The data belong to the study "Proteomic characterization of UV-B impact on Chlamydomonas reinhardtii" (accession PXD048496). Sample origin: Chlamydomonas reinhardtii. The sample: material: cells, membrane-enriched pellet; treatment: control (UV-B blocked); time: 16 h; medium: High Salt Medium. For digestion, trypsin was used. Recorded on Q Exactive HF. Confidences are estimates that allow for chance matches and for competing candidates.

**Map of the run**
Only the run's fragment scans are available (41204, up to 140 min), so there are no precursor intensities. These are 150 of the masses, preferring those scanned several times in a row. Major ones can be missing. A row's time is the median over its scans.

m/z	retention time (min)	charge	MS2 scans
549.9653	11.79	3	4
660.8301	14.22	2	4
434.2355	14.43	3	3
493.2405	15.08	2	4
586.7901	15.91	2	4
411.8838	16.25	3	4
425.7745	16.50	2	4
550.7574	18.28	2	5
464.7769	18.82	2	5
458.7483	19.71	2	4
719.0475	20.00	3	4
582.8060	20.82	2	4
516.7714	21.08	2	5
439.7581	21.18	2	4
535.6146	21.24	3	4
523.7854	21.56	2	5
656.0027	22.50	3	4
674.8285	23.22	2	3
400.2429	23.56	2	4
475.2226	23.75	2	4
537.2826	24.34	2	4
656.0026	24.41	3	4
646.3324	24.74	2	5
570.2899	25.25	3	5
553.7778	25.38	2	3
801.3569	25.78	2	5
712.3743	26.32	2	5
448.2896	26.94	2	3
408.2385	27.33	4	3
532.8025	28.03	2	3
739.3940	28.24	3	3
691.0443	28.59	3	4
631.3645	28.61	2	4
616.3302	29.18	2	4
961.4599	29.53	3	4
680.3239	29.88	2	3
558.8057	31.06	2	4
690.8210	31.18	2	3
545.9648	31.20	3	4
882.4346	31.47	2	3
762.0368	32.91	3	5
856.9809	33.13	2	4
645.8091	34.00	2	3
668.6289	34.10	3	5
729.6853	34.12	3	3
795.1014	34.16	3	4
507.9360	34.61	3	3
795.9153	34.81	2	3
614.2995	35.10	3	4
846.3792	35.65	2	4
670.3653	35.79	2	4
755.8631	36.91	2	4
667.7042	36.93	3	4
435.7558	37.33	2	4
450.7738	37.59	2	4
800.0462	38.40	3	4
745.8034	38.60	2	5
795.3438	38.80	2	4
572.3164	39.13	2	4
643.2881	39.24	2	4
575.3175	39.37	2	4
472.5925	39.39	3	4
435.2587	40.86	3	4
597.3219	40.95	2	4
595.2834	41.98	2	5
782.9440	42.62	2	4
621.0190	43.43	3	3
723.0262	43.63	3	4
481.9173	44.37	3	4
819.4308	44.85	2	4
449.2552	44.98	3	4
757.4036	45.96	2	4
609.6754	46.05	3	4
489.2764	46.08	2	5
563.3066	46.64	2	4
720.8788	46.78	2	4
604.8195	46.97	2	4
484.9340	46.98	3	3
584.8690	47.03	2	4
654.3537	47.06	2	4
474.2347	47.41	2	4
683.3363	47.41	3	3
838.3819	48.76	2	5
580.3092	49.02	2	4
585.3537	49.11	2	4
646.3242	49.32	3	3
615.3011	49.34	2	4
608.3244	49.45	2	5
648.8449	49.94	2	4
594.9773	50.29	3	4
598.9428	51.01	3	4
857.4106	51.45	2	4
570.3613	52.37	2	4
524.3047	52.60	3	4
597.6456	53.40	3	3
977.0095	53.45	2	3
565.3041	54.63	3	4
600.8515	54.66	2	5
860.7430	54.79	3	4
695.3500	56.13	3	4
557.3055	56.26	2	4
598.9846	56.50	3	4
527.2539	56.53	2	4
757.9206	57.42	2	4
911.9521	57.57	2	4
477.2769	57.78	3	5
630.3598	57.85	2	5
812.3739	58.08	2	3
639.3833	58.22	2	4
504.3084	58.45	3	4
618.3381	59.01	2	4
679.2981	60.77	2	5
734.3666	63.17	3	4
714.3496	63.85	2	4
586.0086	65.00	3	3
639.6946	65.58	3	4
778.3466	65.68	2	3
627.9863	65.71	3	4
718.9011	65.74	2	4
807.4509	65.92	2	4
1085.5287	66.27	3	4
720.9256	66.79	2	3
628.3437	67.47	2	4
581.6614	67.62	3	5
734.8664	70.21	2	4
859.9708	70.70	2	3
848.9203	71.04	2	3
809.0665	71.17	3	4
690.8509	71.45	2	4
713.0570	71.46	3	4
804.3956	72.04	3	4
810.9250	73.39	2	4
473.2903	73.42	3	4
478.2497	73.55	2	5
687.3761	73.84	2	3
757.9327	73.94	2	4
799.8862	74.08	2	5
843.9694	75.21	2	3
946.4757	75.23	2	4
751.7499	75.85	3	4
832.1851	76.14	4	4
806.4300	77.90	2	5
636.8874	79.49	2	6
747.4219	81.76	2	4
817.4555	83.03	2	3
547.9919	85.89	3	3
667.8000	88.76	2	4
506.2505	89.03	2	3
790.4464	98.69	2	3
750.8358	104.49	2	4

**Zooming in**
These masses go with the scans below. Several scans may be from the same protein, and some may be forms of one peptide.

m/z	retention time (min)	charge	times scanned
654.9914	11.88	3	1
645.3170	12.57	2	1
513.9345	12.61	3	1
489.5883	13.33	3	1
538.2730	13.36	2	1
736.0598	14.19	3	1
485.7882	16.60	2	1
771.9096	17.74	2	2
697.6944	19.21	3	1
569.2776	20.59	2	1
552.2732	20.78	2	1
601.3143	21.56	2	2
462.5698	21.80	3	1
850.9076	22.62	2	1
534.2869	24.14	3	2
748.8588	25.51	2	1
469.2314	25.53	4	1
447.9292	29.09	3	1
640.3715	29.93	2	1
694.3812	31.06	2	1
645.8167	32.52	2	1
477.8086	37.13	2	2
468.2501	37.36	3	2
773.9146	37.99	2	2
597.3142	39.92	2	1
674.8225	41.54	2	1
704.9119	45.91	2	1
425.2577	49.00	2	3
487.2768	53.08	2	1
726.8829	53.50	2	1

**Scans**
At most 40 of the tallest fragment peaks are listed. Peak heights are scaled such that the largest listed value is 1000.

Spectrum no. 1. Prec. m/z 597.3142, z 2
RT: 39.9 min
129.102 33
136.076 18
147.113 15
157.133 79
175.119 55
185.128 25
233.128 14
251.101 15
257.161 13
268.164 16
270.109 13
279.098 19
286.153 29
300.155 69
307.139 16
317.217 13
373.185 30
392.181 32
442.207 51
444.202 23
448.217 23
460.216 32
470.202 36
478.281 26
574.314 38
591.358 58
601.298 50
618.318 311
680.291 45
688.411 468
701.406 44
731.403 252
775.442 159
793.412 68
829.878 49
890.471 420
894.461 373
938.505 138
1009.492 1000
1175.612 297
Fragment matches: 175.119 -> y1 +R, 618.318 -> y5, 731.403 -> y6 +L, 894.461 -> y7 +Y, 1009.492 -> y8 +D, 185.128 -> b2 +AI, 300.155 -> b3 +D, 601.298 -> y5-NH3, 157.133 -> a2, 251.101 -> internal DY-CO, 279.098 -> internal DY, 392.181 -> internal IDY, 136.076 -> imm Y
Best match: AIDYLNTLDR (0.75)

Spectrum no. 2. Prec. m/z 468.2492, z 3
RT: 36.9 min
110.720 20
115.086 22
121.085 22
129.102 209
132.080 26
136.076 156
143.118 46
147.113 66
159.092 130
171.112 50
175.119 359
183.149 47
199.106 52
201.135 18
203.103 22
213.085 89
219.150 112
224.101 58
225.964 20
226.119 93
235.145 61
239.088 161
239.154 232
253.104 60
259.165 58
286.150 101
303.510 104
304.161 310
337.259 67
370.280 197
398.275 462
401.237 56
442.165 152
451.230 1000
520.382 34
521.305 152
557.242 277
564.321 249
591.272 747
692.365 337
Fragment matches: 175.119 -> y1 +R, 304.161 -> y2 +E, 451.230 -> y3 +F, 226.119 -> y3^2, 398.275 -> b4, 286.150 -> y2-H2O, 370.280 -> a4
Best match: KVGLPDDNLFER (0.90)

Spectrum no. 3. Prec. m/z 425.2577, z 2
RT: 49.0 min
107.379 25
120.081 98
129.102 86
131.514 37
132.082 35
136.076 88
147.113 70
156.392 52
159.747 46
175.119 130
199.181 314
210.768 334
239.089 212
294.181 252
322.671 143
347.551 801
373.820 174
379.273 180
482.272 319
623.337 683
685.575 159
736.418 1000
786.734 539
Fragment matches: 147.113 -> y1 +K, 294.181 -> y2 +F, 623.337 -> y5 +ESL, 736.418 -> y6 +L, 129.102 -> y1-H2O, 199.181 -> a2, 120.081 -> imm F
Best match: LLESLFK (0.90)

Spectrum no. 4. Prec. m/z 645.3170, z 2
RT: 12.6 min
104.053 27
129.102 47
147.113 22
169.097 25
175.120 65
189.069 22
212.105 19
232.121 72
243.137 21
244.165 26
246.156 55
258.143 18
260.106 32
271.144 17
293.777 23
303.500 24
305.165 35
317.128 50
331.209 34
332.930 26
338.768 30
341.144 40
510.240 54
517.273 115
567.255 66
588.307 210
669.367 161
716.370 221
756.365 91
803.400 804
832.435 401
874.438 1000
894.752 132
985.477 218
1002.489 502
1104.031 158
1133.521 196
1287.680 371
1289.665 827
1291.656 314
Fragment matches: 175.120 -> y1 +R, 331.209 -> y3 +VG, 517.273 -> y5 +GE, 588.307 -> y6 +A, 716.370 -> y7 +Q, 803.400 -> y8 +S, 874.438 -> y9 +A, 1002.489 -> y10 +Q, 1133.521 -> y11 +M, 985.477 -> y10-NH3, 129.102 -> a2, 189.069 -> internal GM, 260.106 -> internal MQ, 317.128 -> internal GMQ, 104.053 -> imm M
Best match: VGMQASQAGEVGR (0.99)

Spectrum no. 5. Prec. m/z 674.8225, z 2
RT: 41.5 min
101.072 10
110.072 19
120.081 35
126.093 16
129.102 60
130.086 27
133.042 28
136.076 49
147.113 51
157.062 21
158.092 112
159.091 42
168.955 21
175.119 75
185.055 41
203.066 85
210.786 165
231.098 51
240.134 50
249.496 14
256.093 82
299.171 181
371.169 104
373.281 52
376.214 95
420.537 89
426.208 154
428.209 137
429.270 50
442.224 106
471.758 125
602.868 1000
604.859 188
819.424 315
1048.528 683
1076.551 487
Fragment matches: no assignments
Best match: unknown

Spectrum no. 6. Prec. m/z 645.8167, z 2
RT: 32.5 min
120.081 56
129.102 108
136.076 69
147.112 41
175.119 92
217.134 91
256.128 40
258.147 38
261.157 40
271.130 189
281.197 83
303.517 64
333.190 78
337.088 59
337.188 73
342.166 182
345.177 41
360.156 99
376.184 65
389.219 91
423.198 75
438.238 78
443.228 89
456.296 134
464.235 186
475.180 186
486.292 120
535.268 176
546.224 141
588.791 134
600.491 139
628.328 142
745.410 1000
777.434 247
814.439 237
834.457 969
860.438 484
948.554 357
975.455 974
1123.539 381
Fragment matches: 147.112 -> y1 +K, 464.235 -> y4 +TTD, 535.268 -> y5 +A, 745.410 -> y7 +PL, 860.438 -> y8 +D, 975.455 -> y9 +D, 546.224 -> b5, 129.102 -> y1-H2O, 345.177 -> y3-H2O, 360.156 -> internal PFD, 475.180 -> internal PFDD, 120.081 -> imm F
Best match: APFDDPLATTDK (0.99)

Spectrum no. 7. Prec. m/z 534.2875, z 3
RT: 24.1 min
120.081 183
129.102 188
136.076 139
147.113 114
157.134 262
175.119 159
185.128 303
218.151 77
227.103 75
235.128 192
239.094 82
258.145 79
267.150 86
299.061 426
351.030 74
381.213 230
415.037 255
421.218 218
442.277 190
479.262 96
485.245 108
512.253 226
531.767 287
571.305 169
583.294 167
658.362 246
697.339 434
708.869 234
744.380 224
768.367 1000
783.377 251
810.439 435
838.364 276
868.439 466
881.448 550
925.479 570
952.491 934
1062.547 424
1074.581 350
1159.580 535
Fragment matches: 175.119 -> y1 +R, 442.277 -> y4 +GLP, 810.439 -> y8, 925.479 -> y9 +D, 1062.547 -> y10 +H, 531.767 -> y10^2, 708.869 -> y14^2, 744.380 -> y15^2 +A, 185.128 -> b2 +LA, 1159.580 -> b12, 658.362 -> b7-H2O, 157.134 -> a2, 258.145 -> internal AVS
Best match: LAVSAPHDGPVDGLPR (0.90)

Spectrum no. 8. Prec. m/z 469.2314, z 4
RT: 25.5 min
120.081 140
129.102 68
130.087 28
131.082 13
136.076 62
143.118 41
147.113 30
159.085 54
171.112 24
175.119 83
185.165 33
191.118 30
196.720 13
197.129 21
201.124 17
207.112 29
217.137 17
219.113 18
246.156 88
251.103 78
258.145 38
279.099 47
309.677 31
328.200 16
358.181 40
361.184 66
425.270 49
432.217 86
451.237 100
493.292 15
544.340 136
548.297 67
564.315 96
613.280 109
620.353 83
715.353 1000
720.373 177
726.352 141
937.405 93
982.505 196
Fragment matches: 175.119 -> y1 +R, 246.156 -> y2 +A, 361.184 -> y3 +D, 726.352 -> y6 +LHD, 982.505 -> y8 +KQ, 548.297 -> y9^2 +L, 131.082 -> a2, 120.081 -> imm F
Best match: ASFADSEALKQLHDDAR (0.90)

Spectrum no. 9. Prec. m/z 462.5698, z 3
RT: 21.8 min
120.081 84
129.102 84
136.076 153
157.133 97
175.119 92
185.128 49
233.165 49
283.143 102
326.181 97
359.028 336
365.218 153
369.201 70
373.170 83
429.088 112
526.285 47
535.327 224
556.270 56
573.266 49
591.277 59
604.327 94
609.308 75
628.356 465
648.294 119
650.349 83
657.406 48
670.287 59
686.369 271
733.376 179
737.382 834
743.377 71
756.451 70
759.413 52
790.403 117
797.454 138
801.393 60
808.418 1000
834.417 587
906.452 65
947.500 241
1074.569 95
Fragment matches: 604.327 -> y5, 733.376 -> y6 +E, 834.417 -> y7 +T, 947.500 -> y8 +L, 129.102 -> y1-H2O, 120.081 -> imm F, 136.076 -> imm Y
Best match: GAYFLTEDDKVK (0.90)

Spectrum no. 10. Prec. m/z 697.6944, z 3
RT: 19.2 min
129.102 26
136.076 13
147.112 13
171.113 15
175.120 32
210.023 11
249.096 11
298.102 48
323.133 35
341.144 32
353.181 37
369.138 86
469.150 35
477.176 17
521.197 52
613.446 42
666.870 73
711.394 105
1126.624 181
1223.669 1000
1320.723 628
Fragment matches: 175.120 -> y1 +R, 1126.624 -> y10, 1223.669 -> y11 +P, 1320.723 -> y12 +P, 711.394 -> y13^2 +T, 298.102 -> b3 +(-17.03)-QGE, 369.138 -> b4 +A, 341.144 -> a4
Best match: (-17.03)-QGEASTITPPPSNEKPTVVR (0.90)

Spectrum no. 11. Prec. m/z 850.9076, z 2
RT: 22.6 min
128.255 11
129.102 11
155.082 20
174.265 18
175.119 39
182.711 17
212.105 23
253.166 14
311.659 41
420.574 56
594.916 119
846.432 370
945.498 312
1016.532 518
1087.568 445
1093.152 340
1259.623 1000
Fragment matches: 175.119 -> y1 +R, 846.432 -> y8, 945.498 -> y9 +V, 1016.532 -> y10 +A, 1087.568 -> y11 +A, 1259.623 -> y13 +GD, 155.082 -> b2 +GP
Best match: GPTGEGDAAVAEDAALTR (0.90)

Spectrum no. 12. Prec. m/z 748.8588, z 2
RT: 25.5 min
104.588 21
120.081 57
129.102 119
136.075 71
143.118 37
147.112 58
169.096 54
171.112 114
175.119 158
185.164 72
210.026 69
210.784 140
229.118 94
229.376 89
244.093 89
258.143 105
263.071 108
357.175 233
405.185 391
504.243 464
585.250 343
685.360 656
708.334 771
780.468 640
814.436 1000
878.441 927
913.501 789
Fragment matches: 175.119 -> y1 +R, 708.334 -> y6, 878.441 -> y8 +AV, 258.143 -> b3 +SGI, 814.436 -> y8-CH4SO
Best match: SGIM(+15.99)DVAVSM(+15.99)VEAR (0.90)

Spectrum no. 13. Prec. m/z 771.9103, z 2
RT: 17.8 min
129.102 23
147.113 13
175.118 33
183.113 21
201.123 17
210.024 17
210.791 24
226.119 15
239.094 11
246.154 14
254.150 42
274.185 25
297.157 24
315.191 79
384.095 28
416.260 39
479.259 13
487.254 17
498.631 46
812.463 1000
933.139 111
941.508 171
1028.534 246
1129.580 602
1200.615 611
Fragment matches: 175.118 -> y1 +R, 246.154 -> y2 +A, 416.260 -> y4 +AV, 812.463 -> y8, 941.508 -> y9 +E, 1028.534 -> y10 +S, 1129.580 -> y11 +T, 1200.615 -> y12 +A, 201.123 -> b2 +VT, 183.113 -> b2-H2O, 254.150 -> b3-H2O
Best match: VTAAATSEPVAEAVAR (0.99)

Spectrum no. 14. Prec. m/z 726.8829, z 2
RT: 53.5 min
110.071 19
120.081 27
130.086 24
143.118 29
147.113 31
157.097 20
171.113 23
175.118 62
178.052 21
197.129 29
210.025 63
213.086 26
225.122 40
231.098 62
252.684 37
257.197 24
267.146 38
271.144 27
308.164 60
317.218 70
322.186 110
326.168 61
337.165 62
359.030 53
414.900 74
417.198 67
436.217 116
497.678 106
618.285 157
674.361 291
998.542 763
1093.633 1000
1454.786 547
Fragment matches: 147.113 -> y1 +K, 317.218 -> y3 +AV, 674.361 -> y6 +EEV, 998.542 -> y10, 225.122 -> b2 +(-17.03)-QL, 326.168 -> b3 +T, 130.086 -> y1-NH3, 308.164 -> b3-H2O, 197.129 -> a2
Best match: (-17.03)-QLTEGGPIEEVAVK (0.90)

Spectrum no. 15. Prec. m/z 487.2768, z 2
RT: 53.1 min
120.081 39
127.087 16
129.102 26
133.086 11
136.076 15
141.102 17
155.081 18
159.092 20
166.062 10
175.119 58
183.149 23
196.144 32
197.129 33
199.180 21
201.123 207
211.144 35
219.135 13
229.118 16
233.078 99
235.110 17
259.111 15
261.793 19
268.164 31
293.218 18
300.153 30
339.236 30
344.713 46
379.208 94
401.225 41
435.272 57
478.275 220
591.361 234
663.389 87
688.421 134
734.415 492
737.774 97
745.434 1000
Fragment matches: 175.119 -> y1 +R, 379.208 -> y3 +FG, 478.275 -> y4 +V, 591.361 -> y5 +L, 688.421 -> y6 +P, 344.713 -> y6^2, 745.434 -> y7 +G, 229.118 -> b2 +DI, 201.123 -> a2, 127.087 -> internal GP-CO, 155.081 -> internal GP, 183.149 -> internal PL-CO, 211.144 -> internal PL, 268.164 -> internal IGP, 120.081 -> imm F
Best match: DIGPLVFGR (0.99)

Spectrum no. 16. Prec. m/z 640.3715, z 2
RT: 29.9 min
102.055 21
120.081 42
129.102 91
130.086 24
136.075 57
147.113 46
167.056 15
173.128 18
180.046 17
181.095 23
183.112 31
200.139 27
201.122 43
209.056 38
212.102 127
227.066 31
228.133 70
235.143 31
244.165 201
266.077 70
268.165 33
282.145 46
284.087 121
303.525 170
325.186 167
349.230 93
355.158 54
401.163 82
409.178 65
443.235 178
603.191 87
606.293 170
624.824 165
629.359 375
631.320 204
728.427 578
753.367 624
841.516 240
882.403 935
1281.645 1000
Fragment matches: 147.113 -> y1 +K, 244.165 -> y2 +P, 629.359 -> y6, 728.427 -> y7 +V, 841.516 -> y8 +I, 228.133 -> b2 +LN, 325.186 -> b3 +P, 129.102 -> y1-H2O, 130.086 -> y1-NH3, 200.139 -> a2
Best match: LNPNIVGQSIPK (0.99)

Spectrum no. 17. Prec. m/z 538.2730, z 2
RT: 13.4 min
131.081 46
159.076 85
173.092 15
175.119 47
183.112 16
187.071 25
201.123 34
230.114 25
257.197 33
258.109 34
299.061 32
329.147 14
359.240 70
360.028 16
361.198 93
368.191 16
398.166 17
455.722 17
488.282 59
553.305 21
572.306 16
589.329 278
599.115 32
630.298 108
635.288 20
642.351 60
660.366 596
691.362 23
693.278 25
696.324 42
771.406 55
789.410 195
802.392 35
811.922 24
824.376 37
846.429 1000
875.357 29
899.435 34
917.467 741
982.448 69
Fragment matches: 175.119 -> y1 +R, 359.240 -> y3 +AL, 488.282 -> y4 +E, 589.329 -> y5 +T, 660.366 -> y6 +A, 789.410 -> y7 +E, 846.429 -> y8 +G, 917.467 -> y9 +A, 159.076 -> b2 +SA, 230.114 -> b3 +A, 572.306 -> y5-NH3, 642.351 -> y6-H2O, 771.406 -> y7-H2O, 398.166 -> b5-H2O, 131.081 -> a2, 173.092 -> internal AT, 187.071 -> internal GE, 258.109 -> internal AGE, 329.147 -> internal AAGE
Best match: SAAGEATEALR (0.99)

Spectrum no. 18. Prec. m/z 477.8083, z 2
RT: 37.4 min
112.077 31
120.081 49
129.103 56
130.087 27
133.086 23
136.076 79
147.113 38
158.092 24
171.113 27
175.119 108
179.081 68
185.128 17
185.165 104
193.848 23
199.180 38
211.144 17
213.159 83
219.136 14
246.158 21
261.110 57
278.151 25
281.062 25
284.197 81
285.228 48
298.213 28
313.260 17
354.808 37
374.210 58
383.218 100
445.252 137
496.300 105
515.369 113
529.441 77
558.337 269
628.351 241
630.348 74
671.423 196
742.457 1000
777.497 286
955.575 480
Fragment matches: 175.119 -> y1 +R, 374.210 -> y4 +AAG, 445.252 -> y5 +A, 558.337 -> y6 +L, 671.423 -> y7 +L, 742.457 -> y8 +A, 213.159 -> b2 +IV, 284.197 -> b3 +A, 158.092 -> y1-NH3, 185.165 -> a2, 171.113 -> internal VA, 185.128 -> internal AL, 298.213 -> internal ALL
Best match: IVALLAAAGR (0.99)

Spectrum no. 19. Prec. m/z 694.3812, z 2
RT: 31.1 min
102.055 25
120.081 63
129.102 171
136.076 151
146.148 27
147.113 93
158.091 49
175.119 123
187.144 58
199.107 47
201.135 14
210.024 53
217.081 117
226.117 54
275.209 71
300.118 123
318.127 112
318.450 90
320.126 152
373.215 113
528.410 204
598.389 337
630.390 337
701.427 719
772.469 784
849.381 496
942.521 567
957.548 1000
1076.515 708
Fragment matches: 175.119 -> y1 +R, 630.390 -> y5, 701.427 -> y6 +A, 772.469 -> y7 +A, 957.548 -> y9 +NA, 217.081 -> b2 +TD, 318.127 -> b3 +T, 158.091 -> y1-NH3, 300.118 -> b3-H2O
Best match: TDTLNAAAITIQR (0.99)

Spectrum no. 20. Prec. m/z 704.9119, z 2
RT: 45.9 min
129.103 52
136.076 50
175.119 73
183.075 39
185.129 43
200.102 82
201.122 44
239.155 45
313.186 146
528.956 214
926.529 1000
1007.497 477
Fragment matches: 926.529 -> y9, 200.102 -> b2 +AQ, 313.186 -> b3 +L, 129.103 -> y1-H2O, 201.122 -> y2-NH3, 183.075 -> b2-NH3, 185.129 -> internal LA
Best match: AQLAVPAAQLDLAK (0.60)

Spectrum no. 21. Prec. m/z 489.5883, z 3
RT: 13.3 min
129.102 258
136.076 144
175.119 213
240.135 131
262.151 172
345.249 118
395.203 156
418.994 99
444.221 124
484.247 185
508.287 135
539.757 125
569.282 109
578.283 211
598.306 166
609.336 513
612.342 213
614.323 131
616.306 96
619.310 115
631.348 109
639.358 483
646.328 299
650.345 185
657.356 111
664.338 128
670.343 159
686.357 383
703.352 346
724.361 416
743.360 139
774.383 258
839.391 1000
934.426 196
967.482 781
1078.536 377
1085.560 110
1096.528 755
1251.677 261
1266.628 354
Fragment matches: 175.119 -> y1 +R, 395.203 -> y3 +YG, 508.287 -> y4 +L, 609.336 -> y5 +T, 724.361 -> y6 +D, 839.391 -> y7 +D, 967.482 -> y8 +K, 484.247 -> y8^2, 1096.528 -> y9 +E, 598.306 -> y10^2 +V, 1266.628 -> y11 +A, 539.757 -> y9-H2O^2, 136.076 -> imm Y
Best match: VTAVEKDDTLYGR (0.99)

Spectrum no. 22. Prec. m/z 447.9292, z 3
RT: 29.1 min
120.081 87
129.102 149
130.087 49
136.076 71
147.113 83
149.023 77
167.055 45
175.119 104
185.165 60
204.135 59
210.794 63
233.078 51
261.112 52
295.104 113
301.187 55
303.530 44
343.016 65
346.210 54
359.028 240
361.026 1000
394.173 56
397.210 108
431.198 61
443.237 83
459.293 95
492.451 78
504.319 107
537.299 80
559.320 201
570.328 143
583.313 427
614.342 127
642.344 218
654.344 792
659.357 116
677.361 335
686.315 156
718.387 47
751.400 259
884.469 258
Fragment matches: 147.113 -> y1 +K, 346.210 -> y3 +AQ, 459.293 -> y4 +L, 642.344 -> b6, 129.102 -> y1-H2O, 130.087 -> y1-NH3, 570.328 -> y5-NH3
Best match: LGEKDVLQLAQK (0.90)

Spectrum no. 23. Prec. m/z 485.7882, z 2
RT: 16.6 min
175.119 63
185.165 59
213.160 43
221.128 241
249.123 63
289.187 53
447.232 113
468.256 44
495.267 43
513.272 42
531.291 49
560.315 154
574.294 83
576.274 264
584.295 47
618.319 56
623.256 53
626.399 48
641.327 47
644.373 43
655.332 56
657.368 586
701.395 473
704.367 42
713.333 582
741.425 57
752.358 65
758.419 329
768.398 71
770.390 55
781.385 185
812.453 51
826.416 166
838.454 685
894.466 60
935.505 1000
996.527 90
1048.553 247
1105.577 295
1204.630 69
Fragment matches: 175.119 -> y1 +R, 447.232 -> y4 +ANS, 560.315 -> y5 +L, 657.368 -> y6 +P, 758.419 -> y7 +T, 213.160 -> b2 +LV, 185.165 -> a2
Best match: LVTPLANSR (0.99)

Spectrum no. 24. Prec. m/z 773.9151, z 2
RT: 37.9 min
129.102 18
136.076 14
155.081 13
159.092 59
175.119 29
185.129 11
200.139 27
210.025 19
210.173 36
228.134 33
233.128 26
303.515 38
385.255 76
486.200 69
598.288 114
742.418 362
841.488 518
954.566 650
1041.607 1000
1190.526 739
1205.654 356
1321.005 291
Fragment matches: 175.119 -> y1 +R, 385.255 -> y3 +PL, 742.418 -> y6 +TQQ, 841.488 -> y7 +V, 954.566 -> y8 +L, 1041.607 -> y9 +S, 155.081 -> internal GP, 136.076 -> imm Y
Best match: STGPYSLVTQQPLR (0.90)

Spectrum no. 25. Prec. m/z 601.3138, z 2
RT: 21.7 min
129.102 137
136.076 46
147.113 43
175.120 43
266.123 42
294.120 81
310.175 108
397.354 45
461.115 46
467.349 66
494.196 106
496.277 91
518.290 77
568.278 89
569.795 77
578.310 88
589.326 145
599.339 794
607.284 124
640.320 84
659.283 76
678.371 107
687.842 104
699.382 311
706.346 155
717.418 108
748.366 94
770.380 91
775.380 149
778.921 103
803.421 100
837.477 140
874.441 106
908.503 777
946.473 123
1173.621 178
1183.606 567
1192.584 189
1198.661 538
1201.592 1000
Fragment matches: 147.113 -> y1 +K, 310.175 -> y2 +Y, 496.277 -> y4 +SV, 837.477 -> y7 +ELV, 908.503 -> y8 +A, 294.120 -> b2 +(+27.99)-HQ, 494.196 -> b4 +AE, 607.284 -> b5 +L, 706.346 -> b6 +V, 129.102 -> y1-H2O, 578.310 -> y5-NH3, 775.380 -> b7-H2O, 874.441 -> b8-H2O, 266.123 -> a2, 136.076 -> imm Y
Best match: (+27.99)-HQAELVSVYK (0.85)

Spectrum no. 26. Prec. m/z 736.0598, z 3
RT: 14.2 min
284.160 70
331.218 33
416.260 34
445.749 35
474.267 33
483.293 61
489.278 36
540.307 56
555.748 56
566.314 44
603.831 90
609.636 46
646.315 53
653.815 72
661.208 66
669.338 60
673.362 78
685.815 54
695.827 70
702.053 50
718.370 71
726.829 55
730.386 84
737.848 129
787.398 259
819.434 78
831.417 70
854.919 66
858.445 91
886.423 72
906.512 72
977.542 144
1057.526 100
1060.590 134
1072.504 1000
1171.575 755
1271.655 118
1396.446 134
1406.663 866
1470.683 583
Fragment matches: 474.267 -> y6, 673.362 -> y9 +GAA, 730.386 -> y10 +G, 787.398 -> y11 +G, 858.445 -> y12 +A, 1057.526 -> y15 +GAA, 906.512 -> b10, 977.542 -> b11 +A, 489.278 -> b11^2, 603.831 -> b14^2 +TAG, 1060.590 -> b12-H2O, 566.314 -> b13-H2O^2
Best match: AVAPRPTAAAATAGAAAGGGAAAAAGGK (0.90)

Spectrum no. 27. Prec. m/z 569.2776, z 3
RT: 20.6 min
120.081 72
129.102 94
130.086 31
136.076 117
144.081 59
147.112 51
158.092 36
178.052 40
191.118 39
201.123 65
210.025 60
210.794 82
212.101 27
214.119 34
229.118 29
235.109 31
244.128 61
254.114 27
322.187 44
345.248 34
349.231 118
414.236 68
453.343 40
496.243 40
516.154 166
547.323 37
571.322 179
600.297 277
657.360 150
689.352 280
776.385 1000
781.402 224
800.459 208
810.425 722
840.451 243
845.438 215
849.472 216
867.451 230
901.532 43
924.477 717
Fragment matches: no assignments
Best match: none found

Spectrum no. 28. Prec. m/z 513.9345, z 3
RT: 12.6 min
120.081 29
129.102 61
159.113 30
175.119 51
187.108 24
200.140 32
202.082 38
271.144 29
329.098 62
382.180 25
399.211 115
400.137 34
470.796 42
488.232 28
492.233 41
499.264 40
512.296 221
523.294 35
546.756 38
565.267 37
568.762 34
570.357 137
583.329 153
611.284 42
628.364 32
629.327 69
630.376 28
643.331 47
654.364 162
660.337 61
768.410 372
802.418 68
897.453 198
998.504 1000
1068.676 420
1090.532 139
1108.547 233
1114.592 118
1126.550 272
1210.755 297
Fragment matches: 175.119 -> y1 +R, 399.211 -> y3 +HS, 512.296 -> y4 +L, 583.329 -> y5 +A, 654.364 -> y6 +A, 768.410 -> y7 +N, 897.453 -> y8 +E, 998.504 -> y9 +T, 1126.550 -> y10 +Q, 187.108 -> b2 +VS, 643.331 -> b6, 382.180 -> y3-NH3, 1108.547 -> y10-H2O, 159.113 -> a2, 202.082 -> internal SN
Best match: VSNLQTENAALHSR (0.99)

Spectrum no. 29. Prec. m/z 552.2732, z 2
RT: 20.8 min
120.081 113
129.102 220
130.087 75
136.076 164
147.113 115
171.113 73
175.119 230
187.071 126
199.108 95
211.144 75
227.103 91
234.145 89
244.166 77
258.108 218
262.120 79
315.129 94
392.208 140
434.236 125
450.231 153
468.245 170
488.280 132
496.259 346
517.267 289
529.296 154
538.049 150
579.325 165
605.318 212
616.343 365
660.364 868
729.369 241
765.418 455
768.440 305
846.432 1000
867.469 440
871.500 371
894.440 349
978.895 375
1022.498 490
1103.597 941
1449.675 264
Relative to scan 17, this peptide measures about 28.00 Da heavier. The peaks in common include that scan's y1, y4, y6 and y8. Shifted by that mass: scan 17's b2 to 187.071, b3 to 258.108.
Fragment matches: 175.119 -> y1 +R, 488.280 -> y4 +EAL, 660.364 -> y6 +AT, 846.432 -> y8 +GE, 187.071 -> b2 +(+27.99)-SA, 258.108 -> b3 +A, 315.129 -> b4 +G, 450.231 -> y9-H2O^2
Best match: (+27.99)-SAAGEATEALR (0.85)

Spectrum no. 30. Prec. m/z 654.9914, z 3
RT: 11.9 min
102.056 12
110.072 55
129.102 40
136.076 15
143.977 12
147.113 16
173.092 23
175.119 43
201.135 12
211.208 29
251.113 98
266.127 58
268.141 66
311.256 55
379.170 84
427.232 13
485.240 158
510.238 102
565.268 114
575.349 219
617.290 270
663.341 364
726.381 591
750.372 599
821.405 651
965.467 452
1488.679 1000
Fragment matches: 175.119 -> y1 +R, 663.341 -> y7, 750.372 -> y8 +S, 821.405 -> y9 +A, 965.467 -> y11 +GS, 485.240 -> b4, 726.381 -> b7 +LGA, 102.056 -> imm E
Best match: RAEQLGAAGGSGSASGSSLSGR (0.90)

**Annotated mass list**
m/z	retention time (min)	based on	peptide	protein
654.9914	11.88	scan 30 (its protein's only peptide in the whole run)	RAEQLGAAGGSGSASGSSLSGR	DAAF9 N-terminal domain-containing protein (A0A2K3D7A4) (rests on one peptide)
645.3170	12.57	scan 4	VGMQASQAGEVGR	Mg-protoporphyrin IX chelatase (A8I531)
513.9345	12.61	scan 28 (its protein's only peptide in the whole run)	VSNLQTENAALHSR	BZIP domain-containing protein (A0A2K3CSZ7) (rests on one peptide)
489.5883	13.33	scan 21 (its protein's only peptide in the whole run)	VTAVEKDDTLYGR	rRNA adenine N(6)-methyltransferase (A0A2K3DRK7) (rests on one peptide)
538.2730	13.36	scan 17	SAAGEATEALR	acetyl-CoA carboxytransferase (A8J646)
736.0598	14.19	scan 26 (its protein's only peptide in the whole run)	AVAPRPTAAAATAGAAAGGGAAAAAGGK	RRM domain-containing protein (A0A2K3DC97) (rests on one peptide)
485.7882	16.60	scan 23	LVTPLANSR	Bifunctional lysine-specific demethylase and histidyl-hydroxylase (A0A2K3DLP9)
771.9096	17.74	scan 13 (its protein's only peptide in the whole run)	VTAAATSEPVAEAVAR	RanBP2-type domain-containing protein (A0A2K3E711) (rests on one peptide)
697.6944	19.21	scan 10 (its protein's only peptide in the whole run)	(-17.03)-QGEASTITPPPSNEKPTVVR	Uncharacterized protein (A8JFD6) (rests on one peptide)
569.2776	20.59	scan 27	not assigned	-
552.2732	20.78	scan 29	(+27.99)-SAAGEATEALR	acetyl-CoA carboxytransferase (A8J646)
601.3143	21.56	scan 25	(+27.99)-HQAELVSVYK	Uncharacterized protein (A0A2K3DQY7)
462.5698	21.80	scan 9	GAYFLTEDDKVK	adhE
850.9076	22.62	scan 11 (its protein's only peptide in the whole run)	GPTGEGDAAVAEDAALTR	Uncharacterized protein (A0A2K3DRH5) (rests on one peptide)
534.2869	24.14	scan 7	LAVSAPHDGPVDGLPR	Sulfatase N-terminal domain-containing protein (A0A2K3DUM3)
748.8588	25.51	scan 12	SGIM(+15.99)DVAVSM(+15.99)VEAR	acetyl-CoA carboxytransferase (A8J646)
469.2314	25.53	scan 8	ASFADSEALKQLHDDAR	Bifunctional lysine-specific demethylase and histidyl-hydroxylase (A0A2K3DLP9)
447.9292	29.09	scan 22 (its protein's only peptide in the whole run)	LGEKDVLQLAQK	SET domain-containing protein (A0A2K3DEE8) (rests on one peptide)
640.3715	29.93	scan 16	LNPNIVGQSIPK	adhE
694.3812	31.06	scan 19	TDTLNAAAITIQR	Myosin heavy chain (A0A2K3CTD1)
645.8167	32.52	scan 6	APFDDPLATTDK	Uncharacterized protein (A8IA26)
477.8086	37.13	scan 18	IVALLAAAGR	Uncharacterized protein (A8IDT3)
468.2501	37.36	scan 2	KVGLPDDNLFER	Sulfatase N-terminal domain-containing protein (A0A2K3DUM3)
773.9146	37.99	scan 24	STGPYSLVTQQPLR	rpoB2
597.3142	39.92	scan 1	AIDYLNTLDR (uncertain)	phosphoenolpyruvate carboxykinase (ATP) (A8J0N7), if the peptide is right
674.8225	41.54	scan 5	not assigned	-
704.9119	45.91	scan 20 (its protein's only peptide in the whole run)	AQLAVPAAQLDLAK (uncertain)	Conserved oligomeric Golgi complex subunit 5 (A0A2K3CQD5), if the peptide is right (rests on one peptide)
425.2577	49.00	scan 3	LLESLFK	Ferrochelatase (A0A2K3DKI3)
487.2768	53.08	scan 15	DIGPLVFGR	Bifunctional lysine-specific demethylase and histidyl-hydroxylase (A0A2K3DLP9)
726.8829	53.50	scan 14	(-17.03)-QLTEGGPIEEVAVK	Uncharacterized protein (A8IA26)

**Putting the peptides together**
- Scans 2 and 7: 2 peptides of Sulfatase N-terminal domain-containing protein (CHLRE_04g226050v5, A0A2K3DUM3). These scans cover residues 152-163 and 182-197 of its 734 residues.
- Scans 6 and 14: 2 peptides of Uncharacterized protein (CHLRE_02g075900v5, A8IA26). These scans cover residues 39-52 and 237-248 of its 408 residues.
- Scans 8, 15 and 23: 3 peptides of Bifunctional lysine-specific demethylase and histidyl-hydroxylase (CHLRE_07g356600v5, A0A2K3DLP9). These scans cover residues 140-148, 165-181 and 473-481 of its 774 residues.
- Scans 9 and 16: 2 peptides of alcohol dehydrogenase (adhE, Q1RS84). These scans cover residues 347-358 and 369-380 of its 954 residues.
- Scans 12, 17 and 29: 2 peptides of acetyl-CoA carboxytransferase (CHLRE_12g519100v5, A8J646). These scans cover residues 306-316 and 456-469 of its 498 residues.